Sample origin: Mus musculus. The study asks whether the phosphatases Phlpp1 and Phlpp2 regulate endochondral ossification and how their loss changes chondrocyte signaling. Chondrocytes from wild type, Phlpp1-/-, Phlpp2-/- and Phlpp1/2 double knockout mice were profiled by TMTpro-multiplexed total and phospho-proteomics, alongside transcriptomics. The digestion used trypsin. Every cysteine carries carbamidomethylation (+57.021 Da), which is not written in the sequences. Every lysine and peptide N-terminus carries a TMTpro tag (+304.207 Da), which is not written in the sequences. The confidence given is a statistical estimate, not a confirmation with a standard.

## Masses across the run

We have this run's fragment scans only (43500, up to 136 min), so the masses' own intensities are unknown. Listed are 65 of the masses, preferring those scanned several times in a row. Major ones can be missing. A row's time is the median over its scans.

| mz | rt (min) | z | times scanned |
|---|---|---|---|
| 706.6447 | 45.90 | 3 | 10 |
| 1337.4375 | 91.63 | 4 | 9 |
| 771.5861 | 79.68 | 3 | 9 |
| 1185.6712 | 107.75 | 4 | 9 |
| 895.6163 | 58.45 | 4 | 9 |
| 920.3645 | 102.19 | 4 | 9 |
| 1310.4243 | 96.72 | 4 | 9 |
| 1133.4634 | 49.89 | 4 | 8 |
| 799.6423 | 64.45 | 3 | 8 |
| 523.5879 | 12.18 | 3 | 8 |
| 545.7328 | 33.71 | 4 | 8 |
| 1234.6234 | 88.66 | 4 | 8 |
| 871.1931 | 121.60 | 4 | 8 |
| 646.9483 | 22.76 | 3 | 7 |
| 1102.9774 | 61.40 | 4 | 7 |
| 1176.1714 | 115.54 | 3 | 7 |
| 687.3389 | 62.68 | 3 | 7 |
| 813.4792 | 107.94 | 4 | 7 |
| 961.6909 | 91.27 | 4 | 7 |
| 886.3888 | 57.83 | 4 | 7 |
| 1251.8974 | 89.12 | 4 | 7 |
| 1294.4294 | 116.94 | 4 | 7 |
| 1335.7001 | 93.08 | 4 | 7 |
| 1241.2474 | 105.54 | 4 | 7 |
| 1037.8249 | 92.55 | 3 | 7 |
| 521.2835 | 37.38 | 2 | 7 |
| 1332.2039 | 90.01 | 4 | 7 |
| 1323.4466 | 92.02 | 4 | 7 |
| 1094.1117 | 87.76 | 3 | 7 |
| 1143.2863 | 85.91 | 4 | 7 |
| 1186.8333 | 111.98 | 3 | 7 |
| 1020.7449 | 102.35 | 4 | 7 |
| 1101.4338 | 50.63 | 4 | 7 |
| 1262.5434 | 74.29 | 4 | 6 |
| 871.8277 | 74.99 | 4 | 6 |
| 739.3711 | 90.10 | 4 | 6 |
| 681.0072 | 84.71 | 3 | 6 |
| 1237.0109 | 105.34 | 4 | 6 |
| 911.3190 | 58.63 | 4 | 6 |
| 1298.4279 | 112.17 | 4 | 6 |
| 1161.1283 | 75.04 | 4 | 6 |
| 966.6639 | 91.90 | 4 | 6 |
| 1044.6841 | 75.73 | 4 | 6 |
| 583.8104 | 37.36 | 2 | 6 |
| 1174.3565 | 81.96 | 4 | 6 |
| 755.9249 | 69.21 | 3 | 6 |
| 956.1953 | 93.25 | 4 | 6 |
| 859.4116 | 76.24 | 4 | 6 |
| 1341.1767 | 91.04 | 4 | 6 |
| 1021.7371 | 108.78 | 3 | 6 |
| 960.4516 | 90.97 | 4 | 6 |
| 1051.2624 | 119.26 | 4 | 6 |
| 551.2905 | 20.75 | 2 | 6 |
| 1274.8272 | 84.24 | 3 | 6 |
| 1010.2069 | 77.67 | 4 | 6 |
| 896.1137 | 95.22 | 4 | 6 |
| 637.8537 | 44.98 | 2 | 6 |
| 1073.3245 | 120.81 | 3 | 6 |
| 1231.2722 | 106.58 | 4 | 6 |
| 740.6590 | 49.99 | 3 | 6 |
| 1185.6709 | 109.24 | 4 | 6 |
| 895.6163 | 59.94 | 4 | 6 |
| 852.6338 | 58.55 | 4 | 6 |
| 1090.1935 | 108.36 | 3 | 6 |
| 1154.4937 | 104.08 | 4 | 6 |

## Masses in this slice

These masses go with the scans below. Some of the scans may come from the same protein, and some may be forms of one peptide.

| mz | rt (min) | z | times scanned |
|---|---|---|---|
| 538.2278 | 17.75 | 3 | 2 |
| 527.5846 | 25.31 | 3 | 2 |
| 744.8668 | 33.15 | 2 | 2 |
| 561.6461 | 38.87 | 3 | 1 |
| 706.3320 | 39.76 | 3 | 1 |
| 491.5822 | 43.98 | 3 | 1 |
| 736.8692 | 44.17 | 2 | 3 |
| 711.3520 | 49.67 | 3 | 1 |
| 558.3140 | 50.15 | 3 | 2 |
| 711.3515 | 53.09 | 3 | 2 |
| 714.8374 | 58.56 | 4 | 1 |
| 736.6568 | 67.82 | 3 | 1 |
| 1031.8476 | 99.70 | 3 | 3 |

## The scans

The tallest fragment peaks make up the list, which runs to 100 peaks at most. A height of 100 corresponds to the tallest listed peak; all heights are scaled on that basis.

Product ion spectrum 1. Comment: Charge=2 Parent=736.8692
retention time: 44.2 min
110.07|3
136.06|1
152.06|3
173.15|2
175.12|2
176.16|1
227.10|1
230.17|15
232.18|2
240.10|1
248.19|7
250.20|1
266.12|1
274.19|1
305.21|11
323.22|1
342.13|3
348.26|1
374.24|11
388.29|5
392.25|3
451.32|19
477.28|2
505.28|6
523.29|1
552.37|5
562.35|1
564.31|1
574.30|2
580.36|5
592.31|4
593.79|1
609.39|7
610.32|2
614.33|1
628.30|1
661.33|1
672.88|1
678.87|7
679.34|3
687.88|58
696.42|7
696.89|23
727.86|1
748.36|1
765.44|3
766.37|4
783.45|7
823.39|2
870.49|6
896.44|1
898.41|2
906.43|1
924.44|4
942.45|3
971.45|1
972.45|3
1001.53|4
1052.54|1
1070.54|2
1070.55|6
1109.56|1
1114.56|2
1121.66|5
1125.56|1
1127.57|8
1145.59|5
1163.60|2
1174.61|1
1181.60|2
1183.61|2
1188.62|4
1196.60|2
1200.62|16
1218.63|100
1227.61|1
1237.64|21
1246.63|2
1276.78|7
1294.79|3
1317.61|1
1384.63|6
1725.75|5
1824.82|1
Peak labels: [(305.21, "whole tag"), (451.32, "y1"), (505.28, "b2-H3PO4"), (552.37, "y2"), (592.31, "b3-H3PO4"), (609.39, "y3"), (679.34, "b4-H3PO4"), (687.88, "precursor-H3PO4++"), (696.42, "y4"), (727.86, "precursor-H2O++"), (765.44, "y5-H2O"), (766.37, "b5-H3PO4"), (783.45, "y5"), (823.39, "b6-H3PO4"), (870.49, "y6"), (924.44, "b7-H3PO4"), (1001.53, "y7")]
Rank 1: S[+79.9663]MSSSGTK
Confidence: 85%
Competing matches: SMS[+79.9663]SSGTK [10%]

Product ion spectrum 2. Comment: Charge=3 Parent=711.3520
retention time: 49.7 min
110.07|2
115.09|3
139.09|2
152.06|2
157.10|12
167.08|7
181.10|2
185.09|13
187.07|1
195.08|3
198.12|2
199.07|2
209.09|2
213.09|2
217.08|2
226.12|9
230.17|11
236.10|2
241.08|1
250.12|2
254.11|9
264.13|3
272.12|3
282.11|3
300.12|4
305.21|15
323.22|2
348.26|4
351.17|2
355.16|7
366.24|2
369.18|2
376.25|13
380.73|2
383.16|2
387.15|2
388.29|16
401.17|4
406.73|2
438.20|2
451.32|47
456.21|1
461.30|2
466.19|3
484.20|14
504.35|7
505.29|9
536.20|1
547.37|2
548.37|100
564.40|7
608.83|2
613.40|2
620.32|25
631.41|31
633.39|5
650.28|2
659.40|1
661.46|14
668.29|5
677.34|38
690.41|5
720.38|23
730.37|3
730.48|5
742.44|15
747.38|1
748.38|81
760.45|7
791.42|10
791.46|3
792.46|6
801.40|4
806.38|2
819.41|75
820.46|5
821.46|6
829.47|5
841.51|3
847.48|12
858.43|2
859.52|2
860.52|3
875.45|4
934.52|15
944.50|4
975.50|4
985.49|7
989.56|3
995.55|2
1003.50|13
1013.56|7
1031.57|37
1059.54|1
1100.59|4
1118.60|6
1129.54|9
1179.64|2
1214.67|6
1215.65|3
Peak labels: [(157.10, "int. PS-CO"), (167.08, "int. PS-H2O"), (185.09, "int. PS"), (199.07, "int. SE-H2O"), (217.08, "int. SE"), (254.11, "int. SPS-H2O"), (272.12, "int. SPS"), (305.21, "whole tag"), (348.26, "a1"), (369.18, "int. PSPS"), (376.25, "b1"), (380.73, "y4-H3PO4++"), (401.17, "int. PSSE"), (451.32, "y1"), (456.21, "int. PSPSS"), (505.29, "b2"), (548.37, "y2"), (620.32, "b3"), (631.41, "y3-H3PO4"), (677.34, "b4"), (720.38, "a5"), (730.37, "b5-H2O"), (748.38, "b5"), (760.45, "y4-H3PO4"), (791.42, "a6"), (801.40, "b6-H2O"), (819.41, "b6"), (847.48, "y5-H3PO4"), (858.43, "y4"), (934.52, "y6-H3PO4"), (975.50, "a8"), (985.49, "b8-H2O"), (1003.50, "b8"), (1031.57, "y7-H3PO4"), (1118.60, "y8-H3PO4"), (1129.54, "y7"), (1215.65, "y9-H3PO4")]
Rank 1: AEDGAAPSPSSET[+79.9663]PK
Confidence: 99%
Competing matches: none

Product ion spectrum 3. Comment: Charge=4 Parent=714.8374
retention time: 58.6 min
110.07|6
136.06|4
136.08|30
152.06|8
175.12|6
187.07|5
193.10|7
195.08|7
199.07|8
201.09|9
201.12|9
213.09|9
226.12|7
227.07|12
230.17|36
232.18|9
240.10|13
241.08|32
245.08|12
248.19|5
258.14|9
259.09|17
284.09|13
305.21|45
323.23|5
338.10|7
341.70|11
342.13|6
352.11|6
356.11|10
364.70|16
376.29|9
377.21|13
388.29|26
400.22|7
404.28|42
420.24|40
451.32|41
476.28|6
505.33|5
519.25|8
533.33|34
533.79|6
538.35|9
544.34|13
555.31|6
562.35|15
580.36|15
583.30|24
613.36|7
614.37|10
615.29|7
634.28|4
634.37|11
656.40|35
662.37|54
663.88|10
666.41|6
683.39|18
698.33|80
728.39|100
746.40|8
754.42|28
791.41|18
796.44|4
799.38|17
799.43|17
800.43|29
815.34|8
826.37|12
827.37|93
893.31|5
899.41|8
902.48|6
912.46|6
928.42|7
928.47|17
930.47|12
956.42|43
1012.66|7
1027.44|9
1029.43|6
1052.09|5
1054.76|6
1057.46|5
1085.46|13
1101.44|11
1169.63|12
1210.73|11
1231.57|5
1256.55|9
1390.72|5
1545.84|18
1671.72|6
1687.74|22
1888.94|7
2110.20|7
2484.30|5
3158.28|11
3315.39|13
Peak labels: [(136.08, "immonium Y"), (305.21, "whole tag"), (420.24, "b1"), (451.32, "y1"), (555.31, "a2"), (562.35, "y2-H2O"), (580.36, "y2"), (583.30, "b2"), (698.33, "b3"), (799.38, "a4"), (827.37, "b4"), (928.42, "a5"), (956.42, "b5"), (1012.66, "y3"), (1057.46, "a6"), (1085.46, "b6"), (1210.73, "y5-H3PO4"), (1545.84, "y8-H3PO4")]
Rank 1: DYDEEEQGYDS[+79.9663]EKEK
Confidence: 98%
Competing matches: none

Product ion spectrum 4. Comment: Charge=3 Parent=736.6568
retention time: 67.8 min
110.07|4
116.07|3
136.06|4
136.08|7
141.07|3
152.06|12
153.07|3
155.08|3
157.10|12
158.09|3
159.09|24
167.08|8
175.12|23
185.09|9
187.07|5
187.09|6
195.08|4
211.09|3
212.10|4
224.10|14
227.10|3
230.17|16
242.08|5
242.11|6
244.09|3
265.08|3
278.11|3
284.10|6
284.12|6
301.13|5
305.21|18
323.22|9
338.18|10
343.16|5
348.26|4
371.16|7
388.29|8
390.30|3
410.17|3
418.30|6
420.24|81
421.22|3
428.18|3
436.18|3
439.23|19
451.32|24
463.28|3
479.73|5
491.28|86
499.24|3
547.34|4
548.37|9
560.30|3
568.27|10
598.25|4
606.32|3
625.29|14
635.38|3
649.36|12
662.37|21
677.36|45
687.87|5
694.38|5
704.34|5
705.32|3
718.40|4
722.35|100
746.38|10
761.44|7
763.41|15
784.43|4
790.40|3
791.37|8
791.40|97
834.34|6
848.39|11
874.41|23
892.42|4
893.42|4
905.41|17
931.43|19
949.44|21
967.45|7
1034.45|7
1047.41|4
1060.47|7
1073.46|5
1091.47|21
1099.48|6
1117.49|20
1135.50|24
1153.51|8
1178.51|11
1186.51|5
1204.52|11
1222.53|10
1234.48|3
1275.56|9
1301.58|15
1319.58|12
Peak labels: [(136.08, "immonium Y"), (155.08, "int. PG"), (157.10, "int. SP-CO"), (158.09, "y1-NH3"), (159.09, "immonium W"), (167.08, "int. SP-H2O"), (175.12, "y1"), (185.09, "int. SP"), (187.07, "int. GE"), (212.10, "int. NP"), (224.10, "int. SPG-H2O"), (242.11, "int. SPG"), (244.09, "int. GEG"), (284.12, "int. PGE"), (301.13, "int. WN"), (305.21, "whole tag"), (338.18, "y2"), (343.16, "int. GTSP"), (371.16, "int. SPGE"), (420.24, "b1"), (421.22, "y3-H2O"), (439.23, "y3"), (463.28, "a2"), (491.28, "b2"), (568.27, "y4"), (625.29, "y5"), (649.36, "a3"), (677.36, "b3"), (704.34, "y6-H2O"), (705.32, "y6-NH3"), (722.35, "y6"), (763.41, "a4"), (791.37, "y7-H2O"), (791.40, "b4"), (892.42, "y8-H2O"), (893.42, "y8-H2O isotope"), (949.44, "y9-H2O"), (967.45, "y9"), (1135.50, "y11-H2O"), (1153.51, "y11"), (1222.53, "y12-H3PO4"), (1319.58, "y13-H3PO4")]
Rank 1: N[+0.9840]AWNPS[+79.9663]GEGTSPGETYR
Confidence: 90%
Competing matches: none

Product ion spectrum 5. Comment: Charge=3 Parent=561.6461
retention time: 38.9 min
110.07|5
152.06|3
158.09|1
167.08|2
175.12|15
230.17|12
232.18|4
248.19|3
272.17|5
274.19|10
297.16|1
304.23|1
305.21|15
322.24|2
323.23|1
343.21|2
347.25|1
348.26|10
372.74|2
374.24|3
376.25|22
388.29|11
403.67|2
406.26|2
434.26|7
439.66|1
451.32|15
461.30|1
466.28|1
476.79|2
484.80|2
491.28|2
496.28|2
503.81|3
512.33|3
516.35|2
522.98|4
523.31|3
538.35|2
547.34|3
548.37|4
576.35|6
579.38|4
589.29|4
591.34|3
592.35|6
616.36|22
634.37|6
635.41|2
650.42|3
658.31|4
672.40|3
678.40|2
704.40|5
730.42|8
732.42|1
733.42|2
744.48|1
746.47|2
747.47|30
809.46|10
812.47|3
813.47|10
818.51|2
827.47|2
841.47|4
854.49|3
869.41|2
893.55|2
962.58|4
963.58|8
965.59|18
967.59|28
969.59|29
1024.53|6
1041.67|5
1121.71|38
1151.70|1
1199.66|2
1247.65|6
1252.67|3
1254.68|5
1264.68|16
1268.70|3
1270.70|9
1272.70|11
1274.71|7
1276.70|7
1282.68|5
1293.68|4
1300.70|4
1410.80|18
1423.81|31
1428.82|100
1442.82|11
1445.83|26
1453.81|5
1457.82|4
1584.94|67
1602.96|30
Peak labels: [(110.07, "immonium H"), (158.09, "y1-NH3"), (175.12, "y1"), (305.21, "whole tag"), (372.74, "y3++"), (406.26, "a1"), (434.26, "b1"), (476.79, "y5-NH3++"), (547.34, "b2"), (576.35, "y7-H3PO4++"), (616.36, "b3-H3PO4"), (744.48, "y3"), (841.47, "b5-H3PO4"), (969.59, "y5"), (1151.70, "y7-H3PO4")]
Rank 1: ELS[+79.9663]PQHKR
Confidence: 90%
Competing matches: none

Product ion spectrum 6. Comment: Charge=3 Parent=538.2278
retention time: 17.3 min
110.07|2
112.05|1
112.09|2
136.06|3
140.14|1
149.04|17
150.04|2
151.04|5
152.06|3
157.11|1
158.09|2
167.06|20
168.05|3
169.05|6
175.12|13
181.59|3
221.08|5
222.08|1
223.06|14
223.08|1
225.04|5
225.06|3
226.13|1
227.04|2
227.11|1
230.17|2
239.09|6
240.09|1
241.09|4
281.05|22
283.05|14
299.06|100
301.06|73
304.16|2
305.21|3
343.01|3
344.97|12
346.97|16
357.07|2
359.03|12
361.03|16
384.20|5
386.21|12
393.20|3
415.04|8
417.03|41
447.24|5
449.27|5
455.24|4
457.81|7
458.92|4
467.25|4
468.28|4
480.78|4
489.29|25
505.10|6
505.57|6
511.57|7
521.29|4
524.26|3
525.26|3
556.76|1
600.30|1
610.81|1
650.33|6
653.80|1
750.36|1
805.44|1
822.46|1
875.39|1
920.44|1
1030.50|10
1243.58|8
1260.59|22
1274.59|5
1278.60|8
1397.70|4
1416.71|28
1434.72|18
Peak labels: [(112.09, "immonium R-NH3"), (157.11, "y1-H2O"), (158.09, "y1-NH3"), (175.12, "y1"), (305.21, "whole tag"), (386.21, "y3"), (447.24, "b5++"), (455.24, "y4-H3PO4"), (505.57, "precursor-H3PO4+++"), (521.29, "b2"), (650.33, "b3")]
Rank 1: SEESRS[+79.9663]S[+79.9663]PNR
Confidence: 85%
Competing matches: SEES[+79.9663]RSS[+79.9663]PNR [5%]

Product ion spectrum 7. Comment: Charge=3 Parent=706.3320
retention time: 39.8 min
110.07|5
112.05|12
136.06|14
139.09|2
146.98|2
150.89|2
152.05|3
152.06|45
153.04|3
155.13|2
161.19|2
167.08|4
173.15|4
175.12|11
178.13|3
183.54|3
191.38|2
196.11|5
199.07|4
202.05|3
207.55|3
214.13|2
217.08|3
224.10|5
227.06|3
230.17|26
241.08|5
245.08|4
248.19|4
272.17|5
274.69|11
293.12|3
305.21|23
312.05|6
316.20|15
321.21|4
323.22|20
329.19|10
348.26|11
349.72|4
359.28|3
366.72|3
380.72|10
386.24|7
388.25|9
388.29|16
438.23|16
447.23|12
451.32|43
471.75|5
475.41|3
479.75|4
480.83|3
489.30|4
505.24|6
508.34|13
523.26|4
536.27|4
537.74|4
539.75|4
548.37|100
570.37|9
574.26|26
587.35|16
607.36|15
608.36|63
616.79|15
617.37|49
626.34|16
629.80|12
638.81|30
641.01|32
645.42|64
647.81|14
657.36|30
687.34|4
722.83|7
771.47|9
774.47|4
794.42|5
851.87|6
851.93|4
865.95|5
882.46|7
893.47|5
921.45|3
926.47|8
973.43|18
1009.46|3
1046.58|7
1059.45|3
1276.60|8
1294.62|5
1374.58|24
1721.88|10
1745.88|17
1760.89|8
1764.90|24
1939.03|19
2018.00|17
Peak labels: [(274.69, "y2++"), (305.21, "whole tag"), (316.20, "b3-H3PO4++"), (323.22, "y3++"), (380.72, "b4-H3PO4++"), (386.24, "y5-H3PO4++"), (438.23, "b5-H3PO4++"), (451.32, "y1"), (537.74, "b6++"), (548.37, "y2"), (645.42, "y3"), (771.47, "y5-H3PO4"), (973.43, "b5"), (1046.58, "y8-H3PO4"), (1374.58, "b10-H3PO4")]
Rank 1: RTS[+79.9663]EDTSSGS[+79.9663]PPK
Confidence: 70%
Competing matches: RT[+79.9663]SEDTSSGS[+79.9663]PPK [25%]

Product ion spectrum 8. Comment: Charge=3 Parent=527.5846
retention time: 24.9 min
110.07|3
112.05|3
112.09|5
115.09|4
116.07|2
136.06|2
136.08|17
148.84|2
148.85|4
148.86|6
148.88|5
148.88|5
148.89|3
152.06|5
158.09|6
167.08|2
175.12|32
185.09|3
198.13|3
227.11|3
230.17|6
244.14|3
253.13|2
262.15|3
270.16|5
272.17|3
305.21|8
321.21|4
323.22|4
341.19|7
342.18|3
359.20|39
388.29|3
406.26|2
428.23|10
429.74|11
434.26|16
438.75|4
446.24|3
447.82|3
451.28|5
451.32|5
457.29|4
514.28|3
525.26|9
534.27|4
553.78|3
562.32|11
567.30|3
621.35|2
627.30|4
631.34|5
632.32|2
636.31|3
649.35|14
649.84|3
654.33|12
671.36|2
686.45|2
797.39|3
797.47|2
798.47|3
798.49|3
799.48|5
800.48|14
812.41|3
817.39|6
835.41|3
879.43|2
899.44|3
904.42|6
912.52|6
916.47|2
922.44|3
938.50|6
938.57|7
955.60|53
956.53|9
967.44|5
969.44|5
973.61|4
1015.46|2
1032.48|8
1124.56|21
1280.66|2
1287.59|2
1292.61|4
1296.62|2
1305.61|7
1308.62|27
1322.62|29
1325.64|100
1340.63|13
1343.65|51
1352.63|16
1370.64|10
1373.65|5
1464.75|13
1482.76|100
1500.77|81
Peak labels: [(112.09, "immonium R-NH3"), (136.08, "immonium Y"), (158.09, "y1-NH3"), (175.12, "y1"), (244.14, "y2-H2O"), (262.15, "y2"), (305.21, "whole tag"), (341.19, "y3-H2O"), (342.18, "y3-NH3"), (359.20, "y3"), (406.26, "a1"), (428.23, "y4-H3PO4"), (434.26, "b1"), (525.26, "y9-H3PO4++"), (562.32, "b2"), (621.35, "a3"), (631.34, "b3-H2O"), (632.32, "b3-NH3"), (649.35, "b3"), (671.36, "y6-H3PO4"), (812.41, "b4"), (899.44, "b5"), (1124.56, "b7-H3PO4")]
Rank 1: EQSYSRS[+79.9663]PSR
Confidence: 90%
Competing matches: EQSYS[+79.9663]RSPSR [5%]

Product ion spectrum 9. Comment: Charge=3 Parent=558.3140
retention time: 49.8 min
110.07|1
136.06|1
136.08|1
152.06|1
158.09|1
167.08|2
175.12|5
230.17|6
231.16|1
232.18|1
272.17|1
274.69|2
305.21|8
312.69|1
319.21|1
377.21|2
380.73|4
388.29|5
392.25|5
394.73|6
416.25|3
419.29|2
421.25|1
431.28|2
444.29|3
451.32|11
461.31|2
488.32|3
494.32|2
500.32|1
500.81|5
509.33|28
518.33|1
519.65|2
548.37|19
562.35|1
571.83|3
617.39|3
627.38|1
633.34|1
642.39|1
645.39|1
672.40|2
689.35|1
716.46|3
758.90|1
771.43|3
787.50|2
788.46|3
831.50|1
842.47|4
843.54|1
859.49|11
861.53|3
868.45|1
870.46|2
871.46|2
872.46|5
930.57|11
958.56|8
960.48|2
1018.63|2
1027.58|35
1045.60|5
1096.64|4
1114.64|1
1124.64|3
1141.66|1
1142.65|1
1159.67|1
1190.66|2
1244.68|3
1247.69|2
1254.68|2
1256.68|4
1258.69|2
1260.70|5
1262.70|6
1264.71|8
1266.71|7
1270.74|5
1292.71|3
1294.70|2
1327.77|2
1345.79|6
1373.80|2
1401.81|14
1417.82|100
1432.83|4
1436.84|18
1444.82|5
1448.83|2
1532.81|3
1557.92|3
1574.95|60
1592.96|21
Peak labels: [(231.16, "b1++"), (274.69, "y2++"), (305.21, "whole tag"), (394.73, "b4++"), (421.25, "b5-H2O++"), (451.32, "y1"), (461.31, "b1"), (548.37, "y2"), (617.39, "y3-H3PO4"), (642.39, "b3-NH3"), (716.46, "y4-H3PO4"), (771.43, "b4-NH3"), (787.50, "y5-H3PO4"), (788.46, "b4"), (831.50, "a5"), (842.47, "b5-NH3"), (859.49, "b5"), (868.45, "y5-NH3"), (930.57, "a6"), (958.56, "b6"), (1027.58, "b7-H3PO4"), (1114.64, "y8-H3PO4"), (1124.64, "b8-H3PO4")]
Rank 1: RPTEAVS[+79.9663]PK
Confidence: 99%
Competing matches: none

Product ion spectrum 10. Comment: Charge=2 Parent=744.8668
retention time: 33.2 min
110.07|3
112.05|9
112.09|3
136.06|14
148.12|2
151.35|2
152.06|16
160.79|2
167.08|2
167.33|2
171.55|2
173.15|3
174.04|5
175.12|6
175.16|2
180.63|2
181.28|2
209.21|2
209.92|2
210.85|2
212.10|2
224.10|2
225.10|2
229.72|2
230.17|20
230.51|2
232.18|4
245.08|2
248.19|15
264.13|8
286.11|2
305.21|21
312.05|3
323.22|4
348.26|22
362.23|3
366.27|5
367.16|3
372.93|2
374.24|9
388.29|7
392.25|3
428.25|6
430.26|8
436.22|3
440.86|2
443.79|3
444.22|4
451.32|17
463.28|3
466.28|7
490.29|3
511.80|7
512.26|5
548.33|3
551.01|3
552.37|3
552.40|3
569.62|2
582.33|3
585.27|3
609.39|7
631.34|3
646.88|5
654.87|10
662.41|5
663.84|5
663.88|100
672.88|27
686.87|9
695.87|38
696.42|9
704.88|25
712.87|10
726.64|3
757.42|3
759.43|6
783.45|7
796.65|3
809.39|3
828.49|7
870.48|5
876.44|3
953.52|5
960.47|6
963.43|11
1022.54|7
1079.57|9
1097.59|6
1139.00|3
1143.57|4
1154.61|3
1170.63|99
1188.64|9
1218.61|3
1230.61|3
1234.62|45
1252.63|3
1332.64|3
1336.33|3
Against scan 1, this peptide measures about 16.00 Da heavier. Recurring here: that scan's y1, y2, y3, y4, y5 and y6.
Peak labels: [(305.21, "whole tag"), (444.22, "a1"), (451.32, "y1"), (552.37, "y2"), (609.39, "y3"), (695.87, "precursor-H3PO4++"), (696.42, "y4"), (712.87, "precursor-CH4SO++"), (783.45, "y5"), (870.48, "y6"), (953.52, "y7-CH4SO")]
Rank 1: S[+79.9663]M[+15.9949]SSSGTK
Confidence: 80%
Competing matches: SM[+15.9949]S[+79.9663]SSGTK [5%]

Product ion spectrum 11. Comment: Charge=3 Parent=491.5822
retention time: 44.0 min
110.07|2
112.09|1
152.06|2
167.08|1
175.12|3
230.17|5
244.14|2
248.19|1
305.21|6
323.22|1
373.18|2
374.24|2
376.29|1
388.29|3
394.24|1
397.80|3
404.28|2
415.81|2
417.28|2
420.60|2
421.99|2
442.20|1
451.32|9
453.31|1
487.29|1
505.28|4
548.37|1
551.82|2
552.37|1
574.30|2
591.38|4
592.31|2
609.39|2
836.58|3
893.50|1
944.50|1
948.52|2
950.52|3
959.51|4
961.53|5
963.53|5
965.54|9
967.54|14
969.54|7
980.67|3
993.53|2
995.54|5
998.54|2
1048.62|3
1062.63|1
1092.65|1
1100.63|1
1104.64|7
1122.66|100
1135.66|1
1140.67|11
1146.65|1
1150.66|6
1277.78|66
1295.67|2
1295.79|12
Peak labels: [(305.21, "whole tag"), (451.32, "y1"), (505.28, "b2-H3PO4"), (552.37, "y2"), (591.38, "y3-H2O"), (592.31, "b3-H3PO4"), (609.39, "y3")]
Rank 1: S[+79.9663]MSSSGTK
Confidence: 40%
Competing matches: SMS[+79.9663]SSGTK [20%]; SMSSS[+79.9663]GTK [15%]; SMSS[+79.9663]SGTK [10%]

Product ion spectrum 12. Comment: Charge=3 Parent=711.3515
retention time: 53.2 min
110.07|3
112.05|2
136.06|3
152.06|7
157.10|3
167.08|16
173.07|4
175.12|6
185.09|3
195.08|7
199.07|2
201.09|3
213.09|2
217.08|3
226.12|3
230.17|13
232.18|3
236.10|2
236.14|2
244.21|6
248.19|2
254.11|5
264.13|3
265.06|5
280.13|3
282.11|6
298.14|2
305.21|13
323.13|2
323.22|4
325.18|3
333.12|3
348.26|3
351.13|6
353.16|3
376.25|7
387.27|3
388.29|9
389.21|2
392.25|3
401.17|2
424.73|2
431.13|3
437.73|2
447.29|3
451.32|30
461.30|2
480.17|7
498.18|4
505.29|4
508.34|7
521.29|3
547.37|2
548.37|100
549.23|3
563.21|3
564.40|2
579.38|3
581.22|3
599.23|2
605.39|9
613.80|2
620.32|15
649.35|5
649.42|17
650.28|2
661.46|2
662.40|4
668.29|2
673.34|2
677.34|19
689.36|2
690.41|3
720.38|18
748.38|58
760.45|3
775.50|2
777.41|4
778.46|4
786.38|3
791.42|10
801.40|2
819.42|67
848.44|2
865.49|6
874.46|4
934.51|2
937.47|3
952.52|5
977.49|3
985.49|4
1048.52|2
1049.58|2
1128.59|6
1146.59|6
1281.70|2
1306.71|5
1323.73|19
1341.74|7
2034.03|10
The same precursor as scan 2, but 3 min later. A modification may sit on another residue here, which would move the fragments between the two sites. The peaks in common include that scan's b1, b2, b3, b4, b5, b6, y1 and y2.
Peak labels: [(157.10, "int. PS-CO"), (167.08, "int. PS-H2O"), (185.09, "int. PS"), (199.07, "int. SE-H2O"), (217.08, "int. SE"), (265.06, "int. PS[+79.9663]"), (305.21, "whole tag"), (348.26, "a1"), (376.25, "b1"), (401.17, "int. PSSE"), (451.32, "y1"), (505.29, "b2"), (548.37, "y2"), (620.32, "b3"), (649.35, "a4"), (649.42, "y3"), (677.34, "b4"), (720.38, "a5"), (748.38, "b5"), (760.45, "y4-H2O"), (778.46, "y4"), (791.42, "a6"), (801.40, "b6-H2O"), (819.42, "b6"), (865.49, "y5"), (934.51, "y6-H2O"), (952.52, "y6"), (985.49, "b8-H3PO4"), (1049.58, "y7")]
Rank 1: AEDGAAPS[+79.9663]PSSETPK
Confidence: 99%
Competing matches: none

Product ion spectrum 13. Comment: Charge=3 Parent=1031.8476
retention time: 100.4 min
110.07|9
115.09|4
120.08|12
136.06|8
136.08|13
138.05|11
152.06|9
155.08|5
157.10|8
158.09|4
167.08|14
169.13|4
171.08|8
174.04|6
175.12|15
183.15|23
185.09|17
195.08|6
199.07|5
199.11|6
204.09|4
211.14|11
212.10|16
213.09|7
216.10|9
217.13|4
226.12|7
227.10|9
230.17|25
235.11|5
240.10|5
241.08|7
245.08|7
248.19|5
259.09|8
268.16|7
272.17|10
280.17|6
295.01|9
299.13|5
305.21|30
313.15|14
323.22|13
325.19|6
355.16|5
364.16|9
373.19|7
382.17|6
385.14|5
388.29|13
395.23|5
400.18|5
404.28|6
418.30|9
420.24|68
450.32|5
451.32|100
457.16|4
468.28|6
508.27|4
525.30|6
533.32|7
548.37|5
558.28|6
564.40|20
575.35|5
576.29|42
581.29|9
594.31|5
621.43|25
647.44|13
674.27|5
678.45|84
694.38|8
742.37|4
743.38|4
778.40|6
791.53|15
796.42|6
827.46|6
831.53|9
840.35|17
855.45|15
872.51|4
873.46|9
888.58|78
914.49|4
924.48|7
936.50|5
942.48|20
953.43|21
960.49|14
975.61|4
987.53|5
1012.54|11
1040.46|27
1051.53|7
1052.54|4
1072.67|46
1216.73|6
Peak labels: [(120.08, "immonium F"), (157.10, "int. SP-CO"), (167.08, "int. SP-H2O"), (183.15, "int. PL-CO"), (185.09, "int. SP"), (211.14, "int. PL"), (212.10, "int. PN"), (216.10, "int. NT"), (235.11, "int. SF"), (268.16, "int. PLG"), (299.13, "int. SPN"), (305.21, "whole tag"), (313.15, "int. PNT"), (325.19, "int. PLGG"), (395.23, "int. PSPL"), (400.18, "int. SPNT"), (420.24, "b1"), (451.32, "y1"), (564.40, "y2"), (576.29, "b3-H3PO4"), (621.43, "y3"), (674.27, "b3"), (678.45, "y4"), (791.53, "y5"), (840.35, "b5-H2O"), (873.46, "b6-H3PO4"), (888.58, "y6"), (953.43, "b6-H2O"), (960.49, "b7-H3PO4"), (975.61, "y7"), (1040.46, "b7-H2O"), (1072.67, "y8"), (1216.73, "y10")]
Rank 1: N[+0.9840]S[+79.9663]SPSISPNTSFASDGSPSPLGGIK
Confidence: 90%
Competing matches: none

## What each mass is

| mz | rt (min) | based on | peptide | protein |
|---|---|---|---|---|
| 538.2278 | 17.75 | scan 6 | SEESRS[+79.9663]S[+79.9663]PNR (site uncertain) | Mcm4 |
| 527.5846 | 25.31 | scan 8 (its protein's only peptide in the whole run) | EQSYSRS[+79.9663]PSR (site uncertain) | Ccnl2 (rests on one peptide) |
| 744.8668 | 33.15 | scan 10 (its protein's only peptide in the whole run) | S[+79.9663]M[+15.9949]SSSGTK (site uncertain) | Eif2ak3 (rests on one peptide) |
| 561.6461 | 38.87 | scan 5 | ELS[+79.9663]PQHKR | Luzp1 |
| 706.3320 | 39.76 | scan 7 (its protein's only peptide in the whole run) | RTS[+79.9663]EDTSSGS[+79.9663]PPK (site uncertain) | Api5 (rests on one peptide) |
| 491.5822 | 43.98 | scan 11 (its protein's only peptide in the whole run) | S[+79.9663]MSSSGTK (site uncertain) | Eif2ak3 (rests on one peptide) |
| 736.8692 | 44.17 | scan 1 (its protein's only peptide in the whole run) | S[+79.9663]MSSSGTK (site uncertain) | Eif2ak3 (rests on one peptide) |
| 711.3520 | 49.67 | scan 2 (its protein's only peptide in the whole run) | AEDGAAPSPSSET[+79.9663]PK | Marcks (rests on one peptide) |
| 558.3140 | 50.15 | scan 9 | RPTEAVS[+79.9663]PK | Srsf11 |
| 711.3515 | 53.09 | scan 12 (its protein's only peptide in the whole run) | AEDGAAPS[+79.9663]PSSETPK | Marcks (rests on one peptide) |
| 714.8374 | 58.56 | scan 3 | DYDEEEQGYDS[+79.9663]EKEK | Srsf11 |
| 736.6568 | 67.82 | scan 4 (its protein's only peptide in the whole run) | N[+0.9840]AWNPS[+79.9663]GEGTSPGETYR | Hirip3 (rests on one peptide) |
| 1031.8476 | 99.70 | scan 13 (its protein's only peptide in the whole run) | N[+0.9840]S[+79.9663]SPSISPNTSFASDGSPSPLGGIK | Xrn2 (rests on one peptide) |

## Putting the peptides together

- Scans 3 and 9: 2 peptides of Serine and arginine-rich splicing factor 11 (Srsf11, E9Q6E5). These scans cover residues 452-466 and 471-479 of its 511 residues.